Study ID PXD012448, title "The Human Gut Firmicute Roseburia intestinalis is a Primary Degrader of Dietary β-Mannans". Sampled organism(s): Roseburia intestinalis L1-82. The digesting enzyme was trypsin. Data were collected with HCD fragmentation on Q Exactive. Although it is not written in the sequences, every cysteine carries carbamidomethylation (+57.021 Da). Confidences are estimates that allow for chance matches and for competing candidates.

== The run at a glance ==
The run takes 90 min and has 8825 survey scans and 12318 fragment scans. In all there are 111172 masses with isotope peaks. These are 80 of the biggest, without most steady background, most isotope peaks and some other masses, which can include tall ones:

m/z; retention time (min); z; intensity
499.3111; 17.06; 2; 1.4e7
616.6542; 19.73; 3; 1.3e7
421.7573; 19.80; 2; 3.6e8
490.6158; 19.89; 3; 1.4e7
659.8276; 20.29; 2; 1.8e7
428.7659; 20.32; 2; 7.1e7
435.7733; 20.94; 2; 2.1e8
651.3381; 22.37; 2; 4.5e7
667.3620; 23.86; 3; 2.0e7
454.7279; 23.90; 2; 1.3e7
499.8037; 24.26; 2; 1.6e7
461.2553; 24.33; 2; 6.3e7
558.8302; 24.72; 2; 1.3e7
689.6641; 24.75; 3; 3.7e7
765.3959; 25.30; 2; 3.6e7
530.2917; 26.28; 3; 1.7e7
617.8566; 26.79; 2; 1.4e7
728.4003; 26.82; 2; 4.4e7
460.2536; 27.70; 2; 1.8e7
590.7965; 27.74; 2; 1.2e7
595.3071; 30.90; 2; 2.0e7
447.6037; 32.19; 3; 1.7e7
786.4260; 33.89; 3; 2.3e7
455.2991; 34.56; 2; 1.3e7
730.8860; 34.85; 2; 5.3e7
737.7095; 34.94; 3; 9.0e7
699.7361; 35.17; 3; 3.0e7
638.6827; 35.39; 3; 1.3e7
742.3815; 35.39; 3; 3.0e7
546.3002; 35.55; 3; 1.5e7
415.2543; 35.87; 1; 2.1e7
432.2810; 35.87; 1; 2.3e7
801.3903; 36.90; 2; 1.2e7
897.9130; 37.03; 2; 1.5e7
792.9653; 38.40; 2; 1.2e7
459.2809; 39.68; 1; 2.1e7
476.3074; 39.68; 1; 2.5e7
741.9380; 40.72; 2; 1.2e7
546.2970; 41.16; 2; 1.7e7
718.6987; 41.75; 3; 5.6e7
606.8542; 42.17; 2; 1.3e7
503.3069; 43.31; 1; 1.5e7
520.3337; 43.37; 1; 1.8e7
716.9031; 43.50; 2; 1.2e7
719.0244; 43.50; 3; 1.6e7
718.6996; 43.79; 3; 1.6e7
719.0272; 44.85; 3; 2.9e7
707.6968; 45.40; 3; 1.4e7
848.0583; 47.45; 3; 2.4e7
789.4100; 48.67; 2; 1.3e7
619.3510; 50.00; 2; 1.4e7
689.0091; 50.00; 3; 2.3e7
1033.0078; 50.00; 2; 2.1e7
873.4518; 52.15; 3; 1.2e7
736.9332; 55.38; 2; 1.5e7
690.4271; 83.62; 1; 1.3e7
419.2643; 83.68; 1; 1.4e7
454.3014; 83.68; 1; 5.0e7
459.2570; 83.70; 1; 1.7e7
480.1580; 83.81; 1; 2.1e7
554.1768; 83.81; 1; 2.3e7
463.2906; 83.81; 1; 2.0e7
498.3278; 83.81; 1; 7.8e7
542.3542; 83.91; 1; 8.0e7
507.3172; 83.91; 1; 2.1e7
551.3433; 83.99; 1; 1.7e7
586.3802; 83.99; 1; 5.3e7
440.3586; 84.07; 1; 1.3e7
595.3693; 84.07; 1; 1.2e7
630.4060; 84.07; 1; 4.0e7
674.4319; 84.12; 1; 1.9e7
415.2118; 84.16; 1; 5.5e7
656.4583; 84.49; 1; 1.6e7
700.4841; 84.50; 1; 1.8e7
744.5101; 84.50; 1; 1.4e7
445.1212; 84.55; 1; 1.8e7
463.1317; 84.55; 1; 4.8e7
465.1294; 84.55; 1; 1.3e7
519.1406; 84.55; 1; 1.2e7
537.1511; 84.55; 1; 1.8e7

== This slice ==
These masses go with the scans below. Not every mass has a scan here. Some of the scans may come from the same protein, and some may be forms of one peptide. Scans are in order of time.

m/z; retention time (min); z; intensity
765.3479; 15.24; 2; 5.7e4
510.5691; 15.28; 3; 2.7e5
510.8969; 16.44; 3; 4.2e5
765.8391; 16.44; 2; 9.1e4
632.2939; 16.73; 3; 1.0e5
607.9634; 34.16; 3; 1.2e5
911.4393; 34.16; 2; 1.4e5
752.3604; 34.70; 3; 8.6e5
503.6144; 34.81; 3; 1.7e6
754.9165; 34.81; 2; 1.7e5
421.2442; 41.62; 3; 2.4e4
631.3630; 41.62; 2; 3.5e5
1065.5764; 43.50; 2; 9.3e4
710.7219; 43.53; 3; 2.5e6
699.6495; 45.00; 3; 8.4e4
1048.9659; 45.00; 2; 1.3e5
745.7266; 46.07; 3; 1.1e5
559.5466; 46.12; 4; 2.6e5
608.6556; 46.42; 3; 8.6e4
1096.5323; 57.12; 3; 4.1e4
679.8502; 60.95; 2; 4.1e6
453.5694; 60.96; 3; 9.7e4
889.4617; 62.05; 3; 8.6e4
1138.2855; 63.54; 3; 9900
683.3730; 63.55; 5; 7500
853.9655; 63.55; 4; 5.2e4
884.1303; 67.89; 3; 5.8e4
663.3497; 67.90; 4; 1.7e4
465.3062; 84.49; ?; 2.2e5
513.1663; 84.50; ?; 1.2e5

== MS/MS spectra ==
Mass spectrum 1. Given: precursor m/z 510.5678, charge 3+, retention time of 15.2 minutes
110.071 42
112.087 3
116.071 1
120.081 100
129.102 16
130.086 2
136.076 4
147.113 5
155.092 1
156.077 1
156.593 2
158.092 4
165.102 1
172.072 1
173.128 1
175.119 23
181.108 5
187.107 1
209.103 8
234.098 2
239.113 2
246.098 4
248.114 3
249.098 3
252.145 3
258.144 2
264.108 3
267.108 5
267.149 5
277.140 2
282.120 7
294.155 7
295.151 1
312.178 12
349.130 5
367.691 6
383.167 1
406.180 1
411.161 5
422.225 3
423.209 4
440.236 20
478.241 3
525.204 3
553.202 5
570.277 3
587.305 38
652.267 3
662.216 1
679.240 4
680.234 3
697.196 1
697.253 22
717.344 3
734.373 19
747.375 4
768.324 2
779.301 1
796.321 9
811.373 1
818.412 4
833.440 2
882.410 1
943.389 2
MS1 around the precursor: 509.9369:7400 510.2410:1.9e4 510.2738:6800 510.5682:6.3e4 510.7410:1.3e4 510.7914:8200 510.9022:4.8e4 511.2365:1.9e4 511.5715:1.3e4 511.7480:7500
Peak annotations: {"y(1)+ +R": 175.12, "y(2)+ +H": 312.18, "y(2)++": 156.59, "y(3)+ +Q": 440.24, "y(4)+ +F": 587.31, "y(4)++": 294.16, "y(5)+ +F": 734.37, "y(5)++": 367.69, "y(6)+ +V": 833.44, "b(3)+ +GSH": 282.12, "b(4)+ +E": 411.16, "b(5)+ +N": 525.20, "b(7)+ +GD": 697.25, "b(7)++": 349.13, "b(8)+ +V": 796.32, "b(9)+ +F": 943.39, "y(1)-NH3+": 158.09, "y(2)-NH3+": 295.15, "y(3)-H2O+": 422.23, "y(3)-NH3+": 423.21, "y(4)-NH3+": 570.28, "y(5)-NH3+": 717.34, "b(3)-H2O+": 264.11, "b(7)-H2O+": 679.24, "b(8)-NH3+": 779.30, "a(4)+": 383.17, "a(8)+": 768.32, "internal NG": 172.07, "internal HE-CO": 239.11, "internal HE-H2O": 249.10, "internal HE": 267.11, "immonium H": 110.07, "immonium R-NH3": 112.09, "immonium F": 120.08}
Putative IDs: {"GSHENGDVFFQHR": "high, 99%"}
Protein: Pyruvate:ferredoxin oxidoreductase (nifJ, C7GD83)

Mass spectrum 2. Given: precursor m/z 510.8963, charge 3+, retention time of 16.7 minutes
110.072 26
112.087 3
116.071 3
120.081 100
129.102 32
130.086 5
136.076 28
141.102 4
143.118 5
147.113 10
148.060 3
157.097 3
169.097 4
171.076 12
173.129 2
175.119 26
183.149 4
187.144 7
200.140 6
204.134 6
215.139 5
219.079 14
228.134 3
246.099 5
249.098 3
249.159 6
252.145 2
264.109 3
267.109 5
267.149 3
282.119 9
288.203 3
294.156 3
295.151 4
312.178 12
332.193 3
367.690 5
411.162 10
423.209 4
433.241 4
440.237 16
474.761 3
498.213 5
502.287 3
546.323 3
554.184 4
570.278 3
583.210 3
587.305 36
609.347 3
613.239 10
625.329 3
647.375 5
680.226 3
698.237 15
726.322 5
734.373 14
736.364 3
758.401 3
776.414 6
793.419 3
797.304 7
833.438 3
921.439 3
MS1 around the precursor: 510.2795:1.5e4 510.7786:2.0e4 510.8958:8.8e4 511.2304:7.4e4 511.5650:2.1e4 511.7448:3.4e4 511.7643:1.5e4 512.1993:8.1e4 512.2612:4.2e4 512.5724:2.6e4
Relative to scan 1, the neutral mass is about 0.99 Da heavier. Shared peaks include that scan's y(1)+, y(2)+, y(3)+, y(4)+, y(4)++, y(5)+, y(5)++ and y(6)+. Moved by the same mass: scan 1's b(7)+ to 698.24, b(8)+ to 797.30.
Peak annotations: {"y(1)+ +R": 175.12, "y(2)+ +H": 312.18, "y(3)+ +Q": 440.24, "y(4)+ +F": 587.31, "y(4)++": 294.16, "y(5)+ +F": 734.37, "y(5)++": 367.69, "y(6)+ +V": 833.44, "b(3)+ +GSH": 282.12, "b(4)+ +E": 411.16, "b(6)+ +N(deam)G": 583.21, "b(7)+ +D": 698.24, "b(8)+ +V": 797.30, "y(2)-NH3+": 295.15, "y(3)-NH3+": 423.21, "y(4)-NH3+": 570.28, "b(3)-H2O+": 264.11, "b(7)-H2O+": 680.23, "internal HE-H2O": 249.10, "internal HE": 267.11, "immonium H": 110.07, "immonium R-NH3": 112.09, "immonium F": 120.08}
Putative IDs: {"GSHEN(deam)GDVFFQHR": "fairly high, 95%"}
Protein: Pyruvate:ferredoxin oxidoreductase (nifJ, C7GD83)

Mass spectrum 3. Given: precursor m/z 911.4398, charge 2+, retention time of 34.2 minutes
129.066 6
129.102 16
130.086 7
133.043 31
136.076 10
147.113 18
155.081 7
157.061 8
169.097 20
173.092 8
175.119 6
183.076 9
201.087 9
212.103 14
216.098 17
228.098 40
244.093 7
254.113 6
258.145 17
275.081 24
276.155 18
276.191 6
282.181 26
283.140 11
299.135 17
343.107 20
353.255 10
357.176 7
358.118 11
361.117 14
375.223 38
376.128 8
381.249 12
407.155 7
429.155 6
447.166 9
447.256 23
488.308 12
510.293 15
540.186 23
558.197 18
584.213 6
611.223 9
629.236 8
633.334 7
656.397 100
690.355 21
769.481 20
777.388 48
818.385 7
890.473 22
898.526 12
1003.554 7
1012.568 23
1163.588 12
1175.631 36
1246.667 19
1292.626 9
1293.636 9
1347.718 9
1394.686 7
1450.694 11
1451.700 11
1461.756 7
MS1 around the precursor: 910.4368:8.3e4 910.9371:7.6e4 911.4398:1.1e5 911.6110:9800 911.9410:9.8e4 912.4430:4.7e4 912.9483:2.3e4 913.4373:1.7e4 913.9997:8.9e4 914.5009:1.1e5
Peak annotations: {"y(1)+ +K": 147.11, "y(2)+ +E": 276.16, "y(3)+ +V": 375.22, "y(4)+ +I": 488.31, "y(6)+ +PA": 656.40, "y(7)+ +L": 769.48, "y(8)+ +E": 898.53, "y(9)+ +N": 1012.57, "y(10)+ +Y": 1175.63, "y(11)+ +A": 1246.67, "y(12)+ +T": 1347.72, "y(13)+ +N": 1461.76, "b(2)+ +EA": 201.09, "b(3)+ +C": 361.12, "y(1)-H2O+": 129.10, "y(1)-NH3+": 130.09, "y(2)-H2O+": 258.15, "b(2)-H2O+": 183.08, "b(3)-H2O+": 343.11, "b(5)-H2O+": 558.20, "b(6)-H2O+": 629.24, "a(2)+": 173.09, "internal PA": 169.10, "internal NT": 216.10, "internal NE": 244.09, "internal CN": 275.08, "internal LPA": 282.18, "internal NEL": 357.18, "internal CNT-H2O": 358.12, "internal CNT": 376.13, "internal PAIV": 381.25, "internal YNE": 407.16, "internal ACNT": 447.17, "internal PAIVE": 510.29, "immonium C(cam)": 133.04, "immonium Y": 136.08}
Putative IDs: {"EACNTAYNELPAIVEK": "high, 99%"}
Protein: Pyruvate:ferredoxin oxidoreductase (nifJ, C7GD83)

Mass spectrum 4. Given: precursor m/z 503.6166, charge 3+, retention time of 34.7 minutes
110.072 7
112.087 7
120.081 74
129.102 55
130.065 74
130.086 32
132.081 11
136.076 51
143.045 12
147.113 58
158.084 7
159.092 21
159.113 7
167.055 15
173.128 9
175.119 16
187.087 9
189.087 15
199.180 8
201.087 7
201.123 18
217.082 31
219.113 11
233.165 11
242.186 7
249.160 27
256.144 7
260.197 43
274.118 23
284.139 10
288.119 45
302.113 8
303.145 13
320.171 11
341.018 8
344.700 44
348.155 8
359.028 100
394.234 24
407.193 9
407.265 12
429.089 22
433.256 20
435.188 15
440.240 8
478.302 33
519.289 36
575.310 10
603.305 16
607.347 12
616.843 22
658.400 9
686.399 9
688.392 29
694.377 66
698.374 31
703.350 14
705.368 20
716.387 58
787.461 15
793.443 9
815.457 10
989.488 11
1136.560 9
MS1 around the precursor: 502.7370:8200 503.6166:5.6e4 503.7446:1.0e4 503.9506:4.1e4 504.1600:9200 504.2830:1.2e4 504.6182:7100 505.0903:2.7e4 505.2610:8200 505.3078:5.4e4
Peak annotations: {"y(1)+ +K": 147.11, "y(2)+ +L": 260.20, "y(3)+ +F": 407.27, "y(4)+ +A": 478.30, "y(5)+ +E": 607.35, "y(6)+ +S": 694.38, "y(7)+ +V": 793.44, "y(10)++ +RPW": 616.84, "y(11)++ +Y": 698.37, "b(3)+ +LYR": 433.26, "b(5)+ +PW": 716.39, "b(6)+ +V": 815.46, "y(1)-H2O+": 129.10, "y(1)-NH3+": 130.09, "y(2)-H2O+": 242.19, "a(2)+": 249.16, "a(5)+": 688.39, "a(6)+": 787.46, "internal SE-CO": 189.09, "internal EA": 201.09, "internal SE": 217.08, "internal AF": 219.11, "internal PW-CO": 256.14, "internal PW": 284.14, "internal SEA": 288.12, "internal YR": 320.17, "internal EAF": 348.16, "internal SEAF": 435.19, "internal RPW": 440.24, "internal YRPW": 603.31, "immonium R-NH3": 112.09, "immonium F": 120.08, "immonium Y": 136.08, "immonium W": 159.09}
Putative IDs: {"LYRPWVSEAFLK": "high, 99%"}
Protein: Pyruvate:ferredoxin oxidoreductase (nifJ, C7GD83)

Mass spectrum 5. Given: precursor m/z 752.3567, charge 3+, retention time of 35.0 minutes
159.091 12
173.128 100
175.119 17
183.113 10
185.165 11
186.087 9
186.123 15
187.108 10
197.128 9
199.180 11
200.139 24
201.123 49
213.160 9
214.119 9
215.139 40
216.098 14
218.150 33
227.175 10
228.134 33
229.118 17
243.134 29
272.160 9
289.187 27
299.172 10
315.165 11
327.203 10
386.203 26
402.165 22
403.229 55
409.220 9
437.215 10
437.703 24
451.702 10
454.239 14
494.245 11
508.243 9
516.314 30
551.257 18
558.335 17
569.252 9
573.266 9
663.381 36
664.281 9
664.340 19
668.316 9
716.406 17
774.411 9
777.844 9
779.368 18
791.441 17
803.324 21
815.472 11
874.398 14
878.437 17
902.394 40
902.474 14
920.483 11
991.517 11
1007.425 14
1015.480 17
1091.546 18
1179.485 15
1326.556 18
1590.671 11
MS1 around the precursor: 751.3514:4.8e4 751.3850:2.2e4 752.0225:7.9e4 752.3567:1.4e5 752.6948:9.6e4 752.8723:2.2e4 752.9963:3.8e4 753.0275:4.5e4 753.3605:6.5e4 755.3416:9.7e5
Peak annotations: {"y(1)+ +R": 175.12, "y(4)+ +YAC": 569.25, "y(5)+ +V": 668.32, "y(8)+ +HSD": 1007.43, "y(10)+ +GD": 1179.49, "y(11)+ +F": 1326.56, "y(13)++ +N(deam)I": 777.84, "b(2)+ +TV": 201.12, "b(3)+ +A": 272.16, "b(2)-H2O+": 183.11, "a(2)+": 173.13}
Putative IDs: {"TVATQSLN(deam)IFGDHSDVYACR": "low, 60%", "TVATQSLNIFGDHSDVYACR at M+1": "very low, 25%"}
A deamidated peptide is hard to tell from a heavier isotope of the unmodified one.
Protein: Pyruvate:ferredoxin oxidoreductase (nifJ, C7GD83)

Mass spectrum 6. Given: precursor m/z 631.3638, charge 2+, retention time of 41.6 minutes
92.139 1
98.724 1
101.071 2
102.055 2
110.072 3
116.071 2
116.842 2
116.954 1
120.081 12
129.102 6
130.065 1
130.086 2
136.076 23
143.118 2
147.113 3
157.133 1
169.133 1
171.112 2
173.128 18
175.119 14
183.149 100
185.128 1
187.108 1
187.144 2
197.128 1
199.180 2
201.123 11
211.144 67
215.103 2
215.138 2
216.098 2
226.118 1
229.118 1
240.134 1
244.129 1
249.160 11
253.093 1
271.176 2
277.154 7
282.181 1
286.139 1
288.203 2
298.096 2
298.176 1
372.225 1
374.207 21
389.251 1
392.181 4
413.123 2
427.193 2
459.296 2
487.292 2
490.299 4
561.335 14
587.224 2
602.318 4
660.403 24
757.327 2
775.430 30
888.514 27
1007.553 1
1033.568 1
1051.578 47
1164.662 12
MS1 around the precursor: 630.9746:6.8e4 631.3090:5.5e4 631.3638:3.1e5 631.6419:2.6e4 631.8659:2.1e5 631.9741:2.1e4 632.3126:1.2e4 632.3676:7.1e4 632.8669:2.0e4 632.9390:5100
Peak annotations: {"y(1)+ +R": 175.12, "y(2)+ +L": 288.20, "y(3)+ +T": 389.25, "y(4)+ +T": 490.30, "y(5)+ +A": 561.34, "y(6)+ +V": 660.40, "y(7)+ +D": 775.43, "y(8)+ +L": 888.51, "y(9)+ +Y": 1051.58, "y(10)+ +L": 1164.66, "b(2)+ +PL": 211.14, "b(3)+ +Y": 374.21, "b(4)+ +L": 487.29, "b(5)+ +D": 602.32, "y(2)-NH3+": 271.18, "y(3)-NH3+": 372.23, "y(9)-H2O+": 1033.57, "a(2)+": 183.15, "a(4)+": 459.30, "internal VA-CO": 143.12, "internal VA": 171.11, "internal DV-CO": 187.11, "internal TL-CO": 187.14, "internal TL-H2O": 197.13, "internal LD-CO": 201.12, "internal DV": 215.10, "internal TL": 215.14, "internal LD": 229.12, "internal LY-CO": 249.16, "internal LY": 277.15, "internal DVA": 286.14, "internal YLD": 392.18, "immonium Y": 136.08}
Putative IDs: {"PLYLDVATTLR": "high, 99%"}
Protein: Pyruvate:ferredoxin oxidoreductase (nifJ, C7GD83)

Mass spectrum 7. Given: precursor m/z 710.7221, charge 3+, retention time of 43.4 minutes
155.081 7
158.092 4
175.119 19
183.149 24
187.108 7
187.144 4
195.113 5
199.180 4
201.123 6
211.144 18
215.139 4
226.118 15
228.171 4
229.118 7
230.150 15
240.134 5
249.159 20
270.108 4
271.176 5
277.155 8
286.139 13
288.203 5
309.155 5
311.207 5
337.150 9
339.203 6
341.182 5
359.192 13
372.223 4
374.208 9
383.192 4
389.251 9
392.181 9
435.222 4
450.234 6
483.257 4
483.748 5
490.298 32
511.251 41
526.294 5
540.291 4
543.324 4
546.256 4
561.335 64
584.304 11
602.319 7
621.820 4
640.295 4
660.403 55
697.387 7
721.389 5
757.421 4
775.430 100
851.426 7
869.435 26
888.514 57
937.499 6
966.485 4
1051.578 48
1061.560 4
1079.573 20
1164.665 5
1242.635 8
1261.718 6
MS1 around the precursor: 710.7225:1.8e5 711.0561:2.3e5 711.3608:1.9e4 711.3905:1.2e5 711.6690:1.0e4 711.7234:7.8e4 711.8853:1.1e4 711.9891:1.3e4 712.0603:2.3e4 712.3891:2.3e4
Against scan 6, this peptide measures about 868.43 Da heavier. Shared peaks include that scan's y(3)+, y(4)+, y(5)+, y(6)+, y(7)+, y(8)+, y(9)+ and y(10)+. Moved by the same mass: that scan's b(2)+ to 1079.57 (b(11)+ here), b(3)+ to 1242.64 (b(12)+ here).
Peak annotations: {"y(1)+ +R": 175.12, "y(2)+ +L": 288.20, "y(3)+ +T": 389.25, "y(4)+ +T": 490.30, "y(5)+ +A": 561.34, "y(6)+ +V": 660.40, "y(7)+ +D": 775.43, "y(8)+ +L": 888.51, "y(9)+ +Y": 1051.58, "y(9)++": 526.29, "y(10)+ +L": 1164.67, "y(11)+ +P": 1261.72, "b(2)+ +TK": 230.15, "b(3)+ +E": 359.19, "b(6)+ +PGA": 584.30, "b(7)+ +L": 697.39, "b(9)+ +GD": 869.44, "b(9)++": 435.22, "b(10)+ +P": 966.49, "b(10)++": 483.75, "b(11)+ +L": 1079.57, "b(11)++": 540.29, "b(12)+ +Y": 1242.64, "b(12)++": 621.82, "y(1)-NH3+": 158.09, "y(2)-NH3+": 271.18, "y(3)-NH3+": 372.22, "y(5)-H2O+": 543.32, "y(7)-H2O+": 757.42, "b(3)-H2O+": 341.18, "b(9)-H2O+": 851.43, "b(11)-H2O+": 1061.56, "internal PG": 155.08, "internal PL-CO": 183.15, "internal TL-CO": 187.14, "internal LD-CO": 201.12, "internal PL": 211.14, "internal TL": 215.14, "internal PGA": 226.12, "internal LD": 229.12, "internal LY-CO": 249.16, "internal GDP": 270.11, "internal LY": 277.16, "internal LGD": 286.14, "internal PGAL": 339.20, "internal PLY": 374.21, "internal LGDP": 383.19, "internal YLD": 392.18, "internal PGALGD": 511.25, "internal PLYLD": 602.32}
Putative IDs: {"TKEPGALGDPLYLDVATTLR": "high, 99%"}
Protein: Pyruvate:ferredoxin oxidoreductase (nifJ, C7GD83)

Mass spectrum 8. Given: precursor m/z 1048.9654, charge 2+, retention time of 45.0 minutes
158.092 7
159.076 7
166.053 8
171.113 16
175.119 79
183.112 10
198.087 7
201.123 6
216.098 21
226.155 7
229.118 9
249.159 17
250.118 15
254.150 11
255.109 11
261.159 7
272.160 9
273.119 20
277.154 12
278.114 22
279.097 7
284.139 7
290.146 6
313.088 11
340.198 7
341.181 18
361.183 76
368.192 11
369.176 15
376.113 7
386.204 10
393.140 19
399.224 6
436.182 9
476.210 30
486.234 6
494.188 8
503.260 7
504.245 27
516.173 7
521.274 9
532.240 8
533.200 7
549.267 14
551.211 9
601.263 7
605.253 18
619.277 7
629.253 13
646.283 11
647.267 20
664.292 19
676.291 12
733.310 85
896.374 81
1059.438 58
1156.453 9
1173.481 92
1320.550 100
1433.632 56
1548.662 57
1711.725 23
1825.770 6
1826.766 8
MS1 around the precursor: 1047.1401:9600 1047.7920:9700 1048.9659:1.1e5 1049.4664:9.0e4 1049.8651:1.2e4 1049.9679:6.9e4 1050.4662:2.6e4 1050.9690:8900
Peak annotations: {"y(1)+ +R": 175.12, "y(2)+ +D": 290.15, "y(3)+ +A": 361.18, "y(4)+ +D": 476.21, "y(5)+ +E": 605.25, "y(6)+ +A": 676.29, "y(7)+ +G": 733.31, "y(8)+ +Y": 896.37, "y(9)+ +Y": 1059.44, "y(10)+ +N": 1173.48, "y(11)+ +F": 1320.55, "y(12)+ +L": 1433.63, "y(13)+ +D": 1548.66, "y(14)+ +Y": 1711.73, "y(15)+ +N": 1825.77, "b(2)+ +LG": 171.11, "b(3)+ +T": 272.16, "b(4)+ +N": 386.20, "b(5)+ +Y": 549.27, "b(6)+ +D": 664.29, "y(1)-NH3+": 158.09, "y(2)-NH3+": 273.12, "y(10)-NH3+": 1156.45, "b(3)-H2O+": 254.15, "b(4)-H2O+": 368.19, "b(4)-NH3+": 369.18, "b(5)-NH3+": 532.24, "b(6)-H2O+": 646.28, "b(6)-NH3+": 647.27, "a(5)+": 521.27, "internal GT": 159.08, "internal TN-H2O": 198.09, "internal DL-CO": 201.12, "internal TN": 216.10, "internal DL": 229.12, "internal NY-CO": 250.12, "internal LF": 261.16, "internal NY": 278.11, "internal YD": 279.10, "internal NYD": 393.14, "internal GTNY": 436.18, "internal TNYD": 494.19, "y(15)+ M+1": 1826.77}
Putative IDs: {"LGTNYDLFNYYGAEDADR": "high, 99%"}
Protein: Pyruvate:ferredoxin oxidoreductase (nifJ, C7GD83)

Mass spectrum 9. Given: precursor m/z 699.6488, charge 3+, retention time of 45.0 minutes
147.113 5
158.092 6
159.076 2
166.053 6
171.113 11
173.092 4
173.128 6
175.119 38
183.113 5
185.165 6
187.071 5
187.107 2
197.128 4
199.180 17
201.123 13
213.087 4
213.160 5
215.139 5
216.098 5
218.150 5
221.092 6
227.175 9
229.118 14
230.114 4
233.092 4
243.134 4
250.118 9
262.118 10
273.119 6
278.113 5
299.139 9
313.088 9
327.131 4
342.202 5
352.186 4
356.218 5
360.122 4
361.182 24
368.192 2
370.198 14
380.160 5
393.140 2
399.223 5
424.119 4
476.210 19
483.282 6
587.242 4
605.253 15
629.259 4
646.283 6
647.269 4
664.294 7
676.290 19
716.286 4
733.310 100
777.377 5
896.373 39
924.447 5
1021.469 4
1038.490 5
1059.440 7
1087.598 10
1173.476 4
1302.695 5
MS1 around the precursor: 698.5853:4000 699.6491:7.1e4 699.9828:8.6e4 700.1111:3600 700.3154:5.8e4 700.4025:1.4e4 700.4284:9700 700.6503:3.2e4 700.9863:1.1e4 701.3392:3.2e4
The same neutral mass as scan 8, in a different charge state and at about the same time. The peaks in common include scan 8's y(3)+, y(4)+, y(5)+, y(6)+, y(7)+, y(8)+, y(9)+ and y(10)+.
Peak annotations: {"y(1)+ +R": 175.12, "y(3)+ +AD": 361.18, "y(4)+ +D": 476.21, "y(5)+ +E": 605.25, "y(6)+ +A": 676.29, "y(7)+ +G": 733.31, "y(8)+ +Y": 896.37, "y(9)+ +Y": 1059.44, "y(10)+ +N": 1173.48, "y(10)++": 587.24, "b(2)+ +LG": 171.11, "b(6)+": 664.29, "b(7)+ +L": 777.38, "b(8)+ +F": 924.45, "b(9)+ +N": 1038.49, "y(1)-NH3+": 158.09, "y(2)-NH3+": 273.12, "y(7)-NH3+": 716.29, "b(4)-H2O+": 368.19, "b(6)-H2O+": 646.28, "b(6)-NH3+": 647.27, "b(9)-NH3+": 1021.47, "internal GT": 159.08, "internal DA": 187.07, "internal DL-CO": 201.12, "internal TN": 216.10, "internal YG": 221.09, "internal DL": 229.12, "internal NY-CO": 250.12, "internal FN": 262.12, "internal NY": 278.11, "internal NYD": 393.14}
Putative IDs: {"LGTNYDLFNYYGAEDADR": "high, 99%"}
Protein: Pyruvate:ferredoxin oxidoreductase (nifJ, C7GD83)

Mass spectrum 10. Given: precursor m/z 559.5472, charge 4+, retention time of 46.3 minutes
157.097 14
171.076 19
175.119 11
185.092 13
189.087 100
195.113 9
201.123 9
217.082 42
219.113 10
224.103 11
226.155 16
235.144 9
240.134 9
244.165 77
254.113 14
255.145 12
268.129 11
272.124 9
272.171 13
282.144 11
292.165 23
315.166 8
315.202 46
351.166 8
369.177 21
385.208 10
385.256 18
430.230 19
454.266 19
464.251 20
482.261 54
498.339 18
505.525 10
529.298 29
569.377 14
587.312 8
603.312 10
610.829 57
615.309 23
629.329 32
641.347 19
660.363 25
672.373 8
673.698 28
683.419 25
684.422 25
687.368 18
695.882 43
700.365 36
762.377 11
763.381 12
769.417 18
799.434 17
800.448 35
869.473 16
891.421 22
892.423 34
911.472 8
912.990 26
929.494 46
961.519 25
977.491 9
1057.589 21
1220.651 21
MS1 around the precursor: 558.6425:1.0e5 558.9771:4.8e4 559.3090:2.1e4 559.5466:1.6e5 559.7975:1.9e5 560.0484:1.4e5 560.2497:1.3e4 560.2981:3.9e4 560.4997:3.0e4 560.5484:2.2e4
Peak annotations: {"y(2)+ +PK": 244.17, "y(3)+ +A": 315.20, "y(4)+ +D": 430.23, "y(6)+ +EK": 687.37, "y(7)+ +L": 800.45, "y(8)+ +E": 929.49, "y(9)+ +K": 1057.59, "y(9)++": 529.30, "y(10)+ +Y": 1220.65, "y(10)++": 610.83, "y(11)++ +V": 660.36, "y(12)++ +A": 695.88, "y(13)++ +F": 769.42, "y(15)++ +SL": 869.47, "y(16)++ +S": 912.99, "y(17)++ +P": 961.52, "y(17)+++": 641.35, "y(18)+++ +P": 673.70, "y(18)++++": 505.53, "b(2)+ +DT": 217.08, "y(2)-H2O+": 226.16, "a(2)+": 189.09, "internal PS-CO": 157.10, "internal PS": 185.09, "internal PP": 195.11, "internal SL": 201.12, "internal FA": 219.11, "internal PSS-H2O": 254.11, "internal PSS": 272.12, "internal PPS": 282.14, "internal YK": 292.17, "internal KDA": 315.17, "internal PPSS": 369.18, "internal PSSL": 385.21, "internal PPSSL": 482.26, "internal PSSLFA": 603.31, "internal PPSSLF": 629.33}
Putative IDs: {"DTPPSSLFAVYKELEKDAPK": "high, 99%"}
Protein: Pyruvate:ferredoxin oxidoreductase (nifJ, C7GD83)

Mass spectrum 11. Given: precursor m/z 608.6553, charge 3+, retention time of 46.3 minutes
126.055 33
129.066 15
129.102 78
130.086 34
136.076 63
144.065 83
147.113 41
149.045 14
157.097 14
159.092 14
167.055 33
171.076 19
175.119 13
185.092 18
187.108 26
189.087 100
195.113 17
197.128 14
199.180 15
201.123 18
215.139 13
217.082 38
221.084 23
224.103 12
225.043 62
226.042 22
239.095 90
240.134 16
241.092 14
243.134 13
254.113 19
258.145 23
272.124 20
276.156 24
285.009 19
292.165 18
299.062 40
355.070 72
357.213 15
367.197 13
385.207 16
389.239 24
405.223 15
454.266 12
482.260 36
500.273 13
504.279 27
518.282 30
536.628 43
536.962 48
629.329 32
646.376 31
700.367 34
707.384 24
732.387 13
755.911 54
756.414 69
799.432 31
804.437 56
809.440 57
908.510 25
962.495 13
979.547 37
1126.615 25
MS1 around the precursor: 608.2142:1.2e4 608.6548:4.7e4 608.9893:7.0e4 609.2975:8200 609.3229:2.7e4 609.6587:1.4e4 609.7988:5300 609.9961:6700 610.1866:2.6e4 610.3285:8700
Against scan 10, this peptide measures about 411.22 Da lighter. Shared peaks include that scan's b(2)+. Shifted by that mass: scan 10's y(6)+ to 276.16 (y(2)+ here), y(7)+ to 389.24 (y(3)+ here), y(8)+ to 518.28 (y(4)+ here), y(9)+ to 646.38 (y(5)+ here), y(10)+ to 809.44 (y(6)+ here).
Peak annotations: {"y(1)+ +K": 147.11, "y(2)+ +E": 276.16, "y(3)+ +L": 389.24, "y(4)+ +E": 518.28, "y(5)+ +K": 646.38, "y(6)+ +Y": 809.44, "y(6)++": 405.22, "y(7)+ +V": 908.51, "y(8)+ +A": 979.55, "y(9)+ +F": 1126.62, "y(12)++ +SSL": 707.38, "y(13)++ +P": 755.91, "y(13)+++": 504.28, "y(14)++ +P": 804.44, "y(14)+++": 536.63, "b(2)+ +DT": 217.08, "y(1)-H2O+": 129.10, "y(1)-NH3+": 130.09, "y(2)-H2O+": 258.15, "y(4)-H2O+": 500.27, "a(2)+": 189.09, "internal PSS-H2O": 254.11, "internal PSS": 272.12, "internal PSSL": 385.21, "internal PPSSL": 482.26, "internal PPSSLF": 629.33, "immonium Y": 136.08, "y(14)+++ M+1": 536.96, "y(13)++ M+1": 756.41}
Putative IDs: {"DTPPSSLFAVYKELEK": "high, 99%"}
Protein: Pyruvate:ferredoxin oxidoreductase (nifJ, C7GD83)

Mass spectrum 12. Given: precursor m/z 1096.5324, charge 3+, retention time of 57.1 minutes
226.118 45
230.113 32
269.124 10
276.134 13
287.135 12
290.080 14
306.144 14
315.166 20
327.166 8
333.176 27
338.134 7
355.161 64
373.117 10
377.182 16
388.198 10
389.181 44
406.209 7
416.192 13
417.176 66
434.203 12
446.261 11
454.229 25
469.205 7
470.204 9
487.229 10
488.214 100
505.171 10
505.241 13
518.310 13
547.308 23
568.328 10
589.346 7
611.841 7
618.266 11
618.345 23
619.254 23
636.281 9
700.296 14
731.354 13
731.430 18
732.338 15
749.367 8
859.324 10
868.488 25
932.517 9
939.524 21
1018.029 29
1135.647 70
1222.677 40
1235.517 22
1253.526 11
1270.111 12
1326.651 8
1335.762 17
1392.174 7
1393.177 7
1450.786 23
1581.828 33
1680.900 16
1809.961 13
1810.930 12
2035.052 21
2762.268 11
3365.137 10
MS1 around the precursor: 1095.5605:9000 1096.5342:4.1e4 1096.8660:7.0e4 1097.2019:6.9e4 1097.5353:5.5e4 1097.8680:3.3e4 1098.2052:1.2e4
Peak annotations: {"y(3)+ +EGK": 333.18, "y(4)+ +I": 446.26, "y(5)+ +T": 547.31, "y(6)+ +A": 618.35, "y(7)+ +L": 731.43, "y(8)+ +H": 868.49, "y(9)+ +A": 939.52, "y(11)+ +PV": 1135.65, "y(11)++": 568.33, "y(12)+ +S": 1222.68, "y(12)++": 611.84, "y(13)+ +L": 1335.76, "y(14)+ +D": 1450.79, "y(15)+ +M": 1581.83, "y(16)+ +V": 1680.90, "y(19)+ +PQE": 2035.05, "y(19)++": 1018.03, "y(23)++": 1270.11, "y(24)++ +L": 1326.65, "y(25)++ +M": 1392.17, "b(2)+ +QT": 230.11, "b(3)+ +G": 287.14, "b(4)+ +F": 434.20, "b(5)+ +A": 505.24, "b(6)+ +M": 636.28, "b(7)+ +L": 749.37, "b(11)+": 1253.53, "y(3)-H2O+": 315.17, "b(3)-H2O+": 269.12, "b(4)-H2O+": 416.19, "b(4)-NH3+": 417.18, "b(5)-H2O+": 487.23, "b(5)-NH3+": 488.21, "b(6)-H2O+": 618.27, "b(6)-NH3+": 619.25, "b(7)-H2O+": 731.35, "b(7)-NH3+": 732.34, "b(11)-H2O+": 1235.52, "a(4)+": 406.21, "internal PQ": 226.12, "internal GFA": 276.13, "internal CE": 290.08, "internal TGF": 306.14, "internal PQE": 355.16, "internal TGFA": 377.18, "internal PQEV": 454.23, "internal NPQE": 469.21, "internal CETN": 505.17, "internal PVAHL": 518.31, "internal PVAHLA": 589.35, "internal PQEVMD": 700.30}
Putative IDs: {"QTGFAMLCETNPQEVMDLSPVAHLATIEGK": "high, 99%"}
Protein: Pyruvate:ferredoxin oxidoreductase (nifJ, C7GD83)

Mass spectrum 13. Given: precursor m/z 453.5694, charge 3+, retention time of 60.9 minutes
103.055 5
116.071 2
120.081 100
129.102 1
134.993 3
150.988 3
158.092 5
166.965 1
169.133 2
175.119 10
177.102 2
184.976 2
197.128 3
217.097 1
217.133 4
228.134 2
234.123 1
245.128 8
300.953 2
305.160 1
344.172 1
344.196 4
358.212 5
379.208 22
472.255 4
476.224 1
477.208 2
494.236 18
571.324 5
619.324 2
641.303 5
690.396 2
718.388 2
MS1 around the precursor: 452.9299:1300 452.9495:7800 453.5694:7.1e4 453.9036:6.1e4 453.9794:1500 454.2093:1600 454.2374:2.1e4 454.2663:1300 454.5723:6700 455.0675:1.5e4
Peak annotations: {"y(1)+ +R": 175.12, "y(3)+ +GF": 379.21, "y(4)+ +D": 494.24, "y(5)+ +F": 641.30, "b(2)+ +VP": 197.13, "b(3)+ +F": 344.20, "b(5)+ +IN": 571.32, "b(6)+ +F": 718.39, "y(1)-NH3+": 158.09, "y(2)-NH3+": 305.16, "y(4)-H2O+": 476.22, "y(4)-NH3+": 477.21, "a(2)+": 169.13, "a(6)+": 690.40, "internal PF-CO": 217.13, "internal IN": 228.13, "internal PF": 245.13, "internal PFI": 358.21, "internal PFIN": 472.26, "internal PFINF": 619.32, "immonium F": 120.08}
Putative IDs: {"VPFINFFDGFR": "high, 99%"}
Protein: Pyruvate:ferredoxin oxidoreductase (nifJ, C7GD83)

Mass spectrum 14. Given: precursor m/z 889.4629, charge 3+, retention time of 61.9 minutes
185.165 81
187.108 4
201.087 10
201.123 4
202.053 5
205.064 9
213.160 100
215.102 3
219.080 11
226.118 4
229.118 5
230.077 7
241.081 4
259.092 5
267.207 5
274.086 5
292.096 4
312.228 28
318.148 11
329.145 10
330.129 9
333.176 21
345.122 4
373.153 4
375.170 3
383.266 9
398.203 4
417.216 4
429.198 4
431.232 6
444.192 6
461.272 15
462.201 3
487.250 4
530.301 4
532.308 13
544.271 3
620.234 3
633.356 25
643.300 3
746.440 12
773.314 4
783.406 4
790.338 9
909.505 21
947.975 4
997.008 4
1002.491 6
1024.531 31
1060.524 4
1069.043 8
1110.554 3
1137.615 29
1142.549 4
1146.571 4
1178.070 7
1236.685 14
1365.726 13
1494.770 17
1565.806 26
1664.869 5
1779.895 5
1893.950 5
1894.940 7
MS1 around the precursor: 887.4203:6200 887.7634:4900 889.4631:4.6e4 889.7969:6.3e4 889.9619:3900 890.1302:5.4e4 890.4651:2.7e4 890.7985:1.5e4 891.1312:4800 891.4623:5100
Peak annotations: {"y(3)+ +GEK": 333.18, "y(4)+ +K": 461.27, "y(5)+ +A": 532.31, "y(6)+ +T": 633.36, "y(7)+ +L": 746.44, "y(8)+ +Y": 909.51, "y(9)+ +D": 1024.53, "y(10)+ +I": 1137.62, "y(11)+ +V": 1236.69, "y(12)+ +E": 1365.73, "y(13)+ +E": 1494.77, "y(14)+ +A": 1565.81, "y(14)++": 783.41, "y(15)+ +V": 1664.87, "y(16)+ +D": 1779.90, "y(17)+ +N": 1893.95, "y(18)++ +V": 997.01, "y(20)++ +GS": 1069.04, "y(21)++ +M(ox)": 1142.55, "y(22)++ +A": 1178.07, "b(2)+ +VI": 213.16, "b(3)+ +V": 312.23, "b(4)+ +A": 383.27, "b(5)+ +M(ox)": 530.30, "b(10)+": 1002.49, "y(20)-NH3++": 1060.52, "y(21)-CH4SO++": 1110.55, "a(2)+": 185.17, "internal SV": 187.11, "internal AE": 201.09, "internal EV-CO": 201.12, "internal M(ox)G": 205.06, "internal DV": 215.10, "internal AM(ox)": 219.08, "internal EV": 229.12, "internal ND": 230.08, "internal EE-H2O": 241.08, "internal EE": 259.09, "internal M(ox)GS-H2O": 274.09, "internal M(ox)GS": 292.10, "internal VAM(ox)": 318.15, "internal VND": 329.15, "internal AEE": 330.13, "internal VAM(ox)G": 375.17, "internal VAEE": 429.20, "internal IVAM(ox)": 431.23, "y(17)+ M+1": 1894.94}
Putative IDs: {"VIVAM(ox)GSVNDVAEEVIDYLTAKGEK": "high, 99%"}
Protein: Pyruvate:ferredoxin oxidoreductase (nifJ, C7GD83)

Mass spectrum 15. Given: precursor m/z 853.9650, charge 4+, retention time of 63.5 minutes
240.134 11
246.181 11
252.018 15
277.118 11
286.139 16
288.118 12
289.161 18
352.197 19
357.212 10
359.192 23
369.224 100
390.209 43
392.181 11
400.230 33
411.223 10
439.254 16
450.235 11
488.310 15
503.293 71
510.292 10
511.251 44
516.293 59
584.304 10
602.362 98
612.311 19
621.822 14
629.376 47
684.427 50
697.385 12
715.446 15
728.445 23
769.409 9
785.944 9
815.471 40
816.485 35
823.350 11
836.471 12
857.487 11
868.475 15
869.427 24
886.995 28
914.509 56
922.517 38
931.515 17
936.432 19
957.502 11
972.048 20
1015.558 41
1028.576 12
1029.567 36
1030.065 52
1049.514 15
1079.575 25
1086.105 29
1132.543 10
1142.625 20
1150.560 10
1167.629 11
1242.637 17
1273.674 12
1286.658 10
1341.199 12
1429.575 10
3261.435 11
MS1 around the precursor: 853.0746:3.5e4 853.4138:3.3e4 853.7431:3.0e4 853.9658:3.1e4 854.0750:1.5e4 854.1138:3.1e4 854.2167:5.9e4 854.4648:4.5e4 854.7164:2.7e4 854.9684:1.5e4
Compared with scan 7, the neutral mass is about 1282.69 Da heavier. Recurring here: that scan's b(3)+, b(6)+, b(7)+, b(9)+, b(11)+, b(12)+ and b(12)++. Moved by the same mass, divided by the ion's charge: that scan's y(9)++ to 1167.63 (y(22)++ here).
Peak annotations: {"y(3)+ +GGR": 289.16, "y(4)+ +T": 390.21, "y(5)+ +L": 503.29, "y(6)+ +V": 602.36, "y(7)+ +I": 715.45, "y(8)+ +T": 816.49, "y(9)+ +D": 931.52, "y(15)++": 785.94, "y(16)++ +T": 836.47, "y(17)++ +T": 887.00, "y(18)++ +A": 922.52, "y(19)++ +V": 972.05, "y(20)++ +D": 1029.57, "y(21)++ +L": 1086.11, "y(22)++ +Y": 1167.63, "b(3)+ +TKE": 359.19, "b(6)+ +PGA": 584.30, "b(7)+ +L": 697.39, "b(9)+ +GD": 869.43, "b(11)+ +PL": 1079.58, "b(12)+ +Y": 1242.64, "b(12)++": 621.82, "b(26)-NH3++": 1341.20, "internal LGD": 286.14, "internal YLD": 392.18, "internal PGALGD": 511.25, "y(20)++ M+1": 1030.07}
Putative IDs: {"TKEPGALGDPLYLDVATTLREAGLDTIVLTGGR": "high, 99%"}
Protein: Pyruvate:ferredoxin oxidoreductase (nifJ, C7GD83)
Probable co-eluting peptide: TEKPALEVFEAAMNNVMPVLEVK (3+, m/z 853.78): y(2)+ 246.18, y(4)+ 488.31, y(6)+ 684.43, b(7)+ 769.41, y(7)+ 815.47, b(8)+ 868.48, y(9)+ 1028.58, y(10)+ 1142.63, b(12)+ 1286.66

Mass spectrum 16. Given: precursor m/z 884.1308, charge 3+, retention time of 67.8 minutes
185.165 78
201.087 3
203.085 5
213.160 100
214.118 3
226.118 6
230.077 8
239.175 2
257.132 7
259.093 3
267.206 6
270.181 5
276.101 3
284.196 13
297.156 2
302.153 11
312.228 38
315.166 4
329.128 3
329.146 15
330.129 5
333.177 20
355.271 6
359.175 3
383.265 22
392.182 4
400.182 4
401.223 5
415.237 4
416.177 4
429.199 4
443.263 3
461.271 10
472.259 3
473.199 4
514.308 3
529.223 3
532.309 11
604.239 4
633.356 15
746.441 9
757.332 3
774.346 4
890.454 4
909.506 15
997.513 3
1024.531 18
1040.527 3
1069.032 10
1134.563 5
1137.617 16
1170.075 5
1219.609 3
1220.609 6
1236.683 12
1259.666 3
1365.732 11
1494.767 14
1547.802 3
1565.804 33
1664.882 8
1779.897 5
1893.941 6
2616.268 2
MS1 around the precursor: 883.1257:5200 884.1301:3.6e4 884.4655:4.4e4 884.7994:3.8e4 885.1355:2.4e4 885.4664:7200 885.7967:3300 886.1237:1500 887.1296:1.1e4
Relative to scan 14, this peptide measures about 16.00 Da lighter. The peaks in common include scan 14's y(11)+, y(12)+, y(13)+, y(14)+, y(15)+, y(16)+, y(17)+ and y(20)++. Moved by the same mass, divided by the ion's charge: that scan's b(5)+ to 514.31, y(21)++ to 1134.56, y(22)++ to 1170.08.
Peak annotations: {"y(3)+ +GEK": 333.18, "y(4)+ +K": 461.27, "y(5)+ +A": 532.31, "y(6)+ +T": 633.36, "y(7)+ +L": 746.44, "y(8)+ +Y": 909.51, "y(9)+ +D": 1024.53, "y(10)+ +I": 1137.62, "y(11)+ +V": 1236.68, "y(12)+ +E": 1365.73, "y(13)+ +E": 1494.77, "y(14)+ +A": 1565.80, "y(15)+ +V": 1664.88, "y(16)+ +D": 1779.90, "y(16)++": 890.45, "y(17)+ +N": 1893.94, "y(19)++ +SV": 1040.53, "y(20)++ +G": 1069.03, "y(21)++ +M": 1134.56, "y(22)++ +A": 1170.08, "y(23)++ +V": 1219.61, "b(2)+ +VI": 213.16, "b(3)+ +V": 312.23, "b(4)+ +A": 383.27, "b(5)+ +M": 514.31, "y(3)-H2O+": 315.17, "y(4)-H2O+": 443.26, "y(14)-H2O+": 1547.80, "a(2)+": 185.17, "a(4)+": 355.27, "internal AE": 201.09, "internal AM": 203.09, "internal VN": 214.12, "internal ND": 230.08, "internal EE": 259.09, "internal MGS": 276.10, "internal IVA": 284.20, "internal VAM": 302.15, "internal VND": 329.15, "internal AEE": 330.13, "internal VAMG": 359.18, "internal IDY": 392.18, "internal NDVA": 400.18, "internal IVAM": 415.24, "internal SVND": 416.18, "internal VAEE": 429.20}
Putative IDs: {"VIVAMGSVNDVAEEVIDYLTAKGEK": "high, 99%"}
Protein: Pyruvate:ferredoxin oxidoreductase (nifJ, C7GD83)

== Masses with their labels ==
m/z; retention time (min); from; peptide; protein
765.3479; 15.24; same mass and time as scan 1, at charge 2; GSHENGDVFFQHR; nifJ
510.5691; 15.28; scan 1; GSHENGDVFFQHR; nifJ
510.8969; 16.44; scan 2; GSHEN(deam)GDVFFQHR; nifJ
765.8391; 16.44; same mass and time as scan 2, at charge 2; GSHEN(deam)GDVFFQHR; nifJ
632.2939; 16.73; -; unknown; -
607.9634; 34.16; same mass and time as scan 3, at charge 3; EACNTAYNELPAIVEK; nifJ
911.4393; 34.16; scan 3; EACNTAYNELPAIVEK; nifJ
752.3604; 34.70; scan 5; TVATQSLN(deam)IFGDHSDVYACR (uncertain); nifJ
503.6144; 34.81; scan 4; LYRPWVSEAFLK; nifJ
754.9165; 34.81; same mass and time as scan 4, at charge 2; LYRPWVSEAFLK; nifJ
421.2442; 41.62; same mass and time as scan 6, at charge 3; PLYLDVATTLR; nifJ
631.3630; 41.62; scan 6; PLYLDVATTLR; nifJ
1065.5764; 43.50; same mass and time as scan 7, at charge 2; TKEPGALGDPLYLDVATTLR; nifJ
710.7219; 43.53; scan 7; TKEPGALGDPLYLDVATTLR; nifJ
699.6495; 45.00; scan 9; LGTNYDLFNYYGAEDADR; nifJ
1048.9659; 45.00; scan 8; LGTNYDLFNYYGAEDADR; nifJ
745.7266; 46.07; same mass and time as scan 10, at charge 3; DTPPSSLFAVYKELEKDAPK; nifJ
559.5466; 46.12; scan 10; DTPPSSLFAVYKELEKDAPK; nifJ
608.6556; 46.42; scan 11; DTPPSSLFAVYKELEK; nifJ
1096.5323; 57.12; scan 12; QTGFAMLCETNPQEVMDLSPVAHLATIEGK; nifJ
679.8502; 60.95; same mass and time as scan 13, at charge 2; VPFINFFDGFR; nifJ
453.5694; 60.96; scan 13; VPFINFFDGFR; nifJ
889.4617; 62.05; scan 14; VIVAM(ox)GSVNDVAEEVIDYLTAKGEK; nifJ
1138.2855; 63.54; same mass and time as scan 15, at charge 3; TKEPGALGDPLYLDVATTLREAGLDTIVLTGGR; nifJ
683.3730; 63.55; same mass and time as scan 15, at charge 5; TKEPGALGDPLYLDVATTLREAGLDTIVLTGGR; nifJ
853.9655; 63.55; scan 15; TKEPGALGDPLYLDVATTLREAGLDTIVLTGGR; nifJ
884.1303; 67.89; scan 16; VIVAMGSVNDVAEEVIDYLTAKGEK; nifJ
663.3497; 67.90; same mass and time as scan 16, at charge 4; VIVAMGSVNDVAEEVIDYLTAKGEK; nifJ
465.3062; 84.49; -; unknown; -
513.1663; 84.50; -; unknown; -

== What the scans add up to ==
- Scans 1, 2, 3, 4, 5, 6, 7, 8, 9, 10, 11, 12, 13, 14, 15 and 16: 13 peptides of Pyruvate:ferredoxin oxidoreductase (nifJ, C7GD83). These scans cover residues 115-175, 217-245, 254-296, 304-315, 330-362 and 369-388 of its 1181 residues.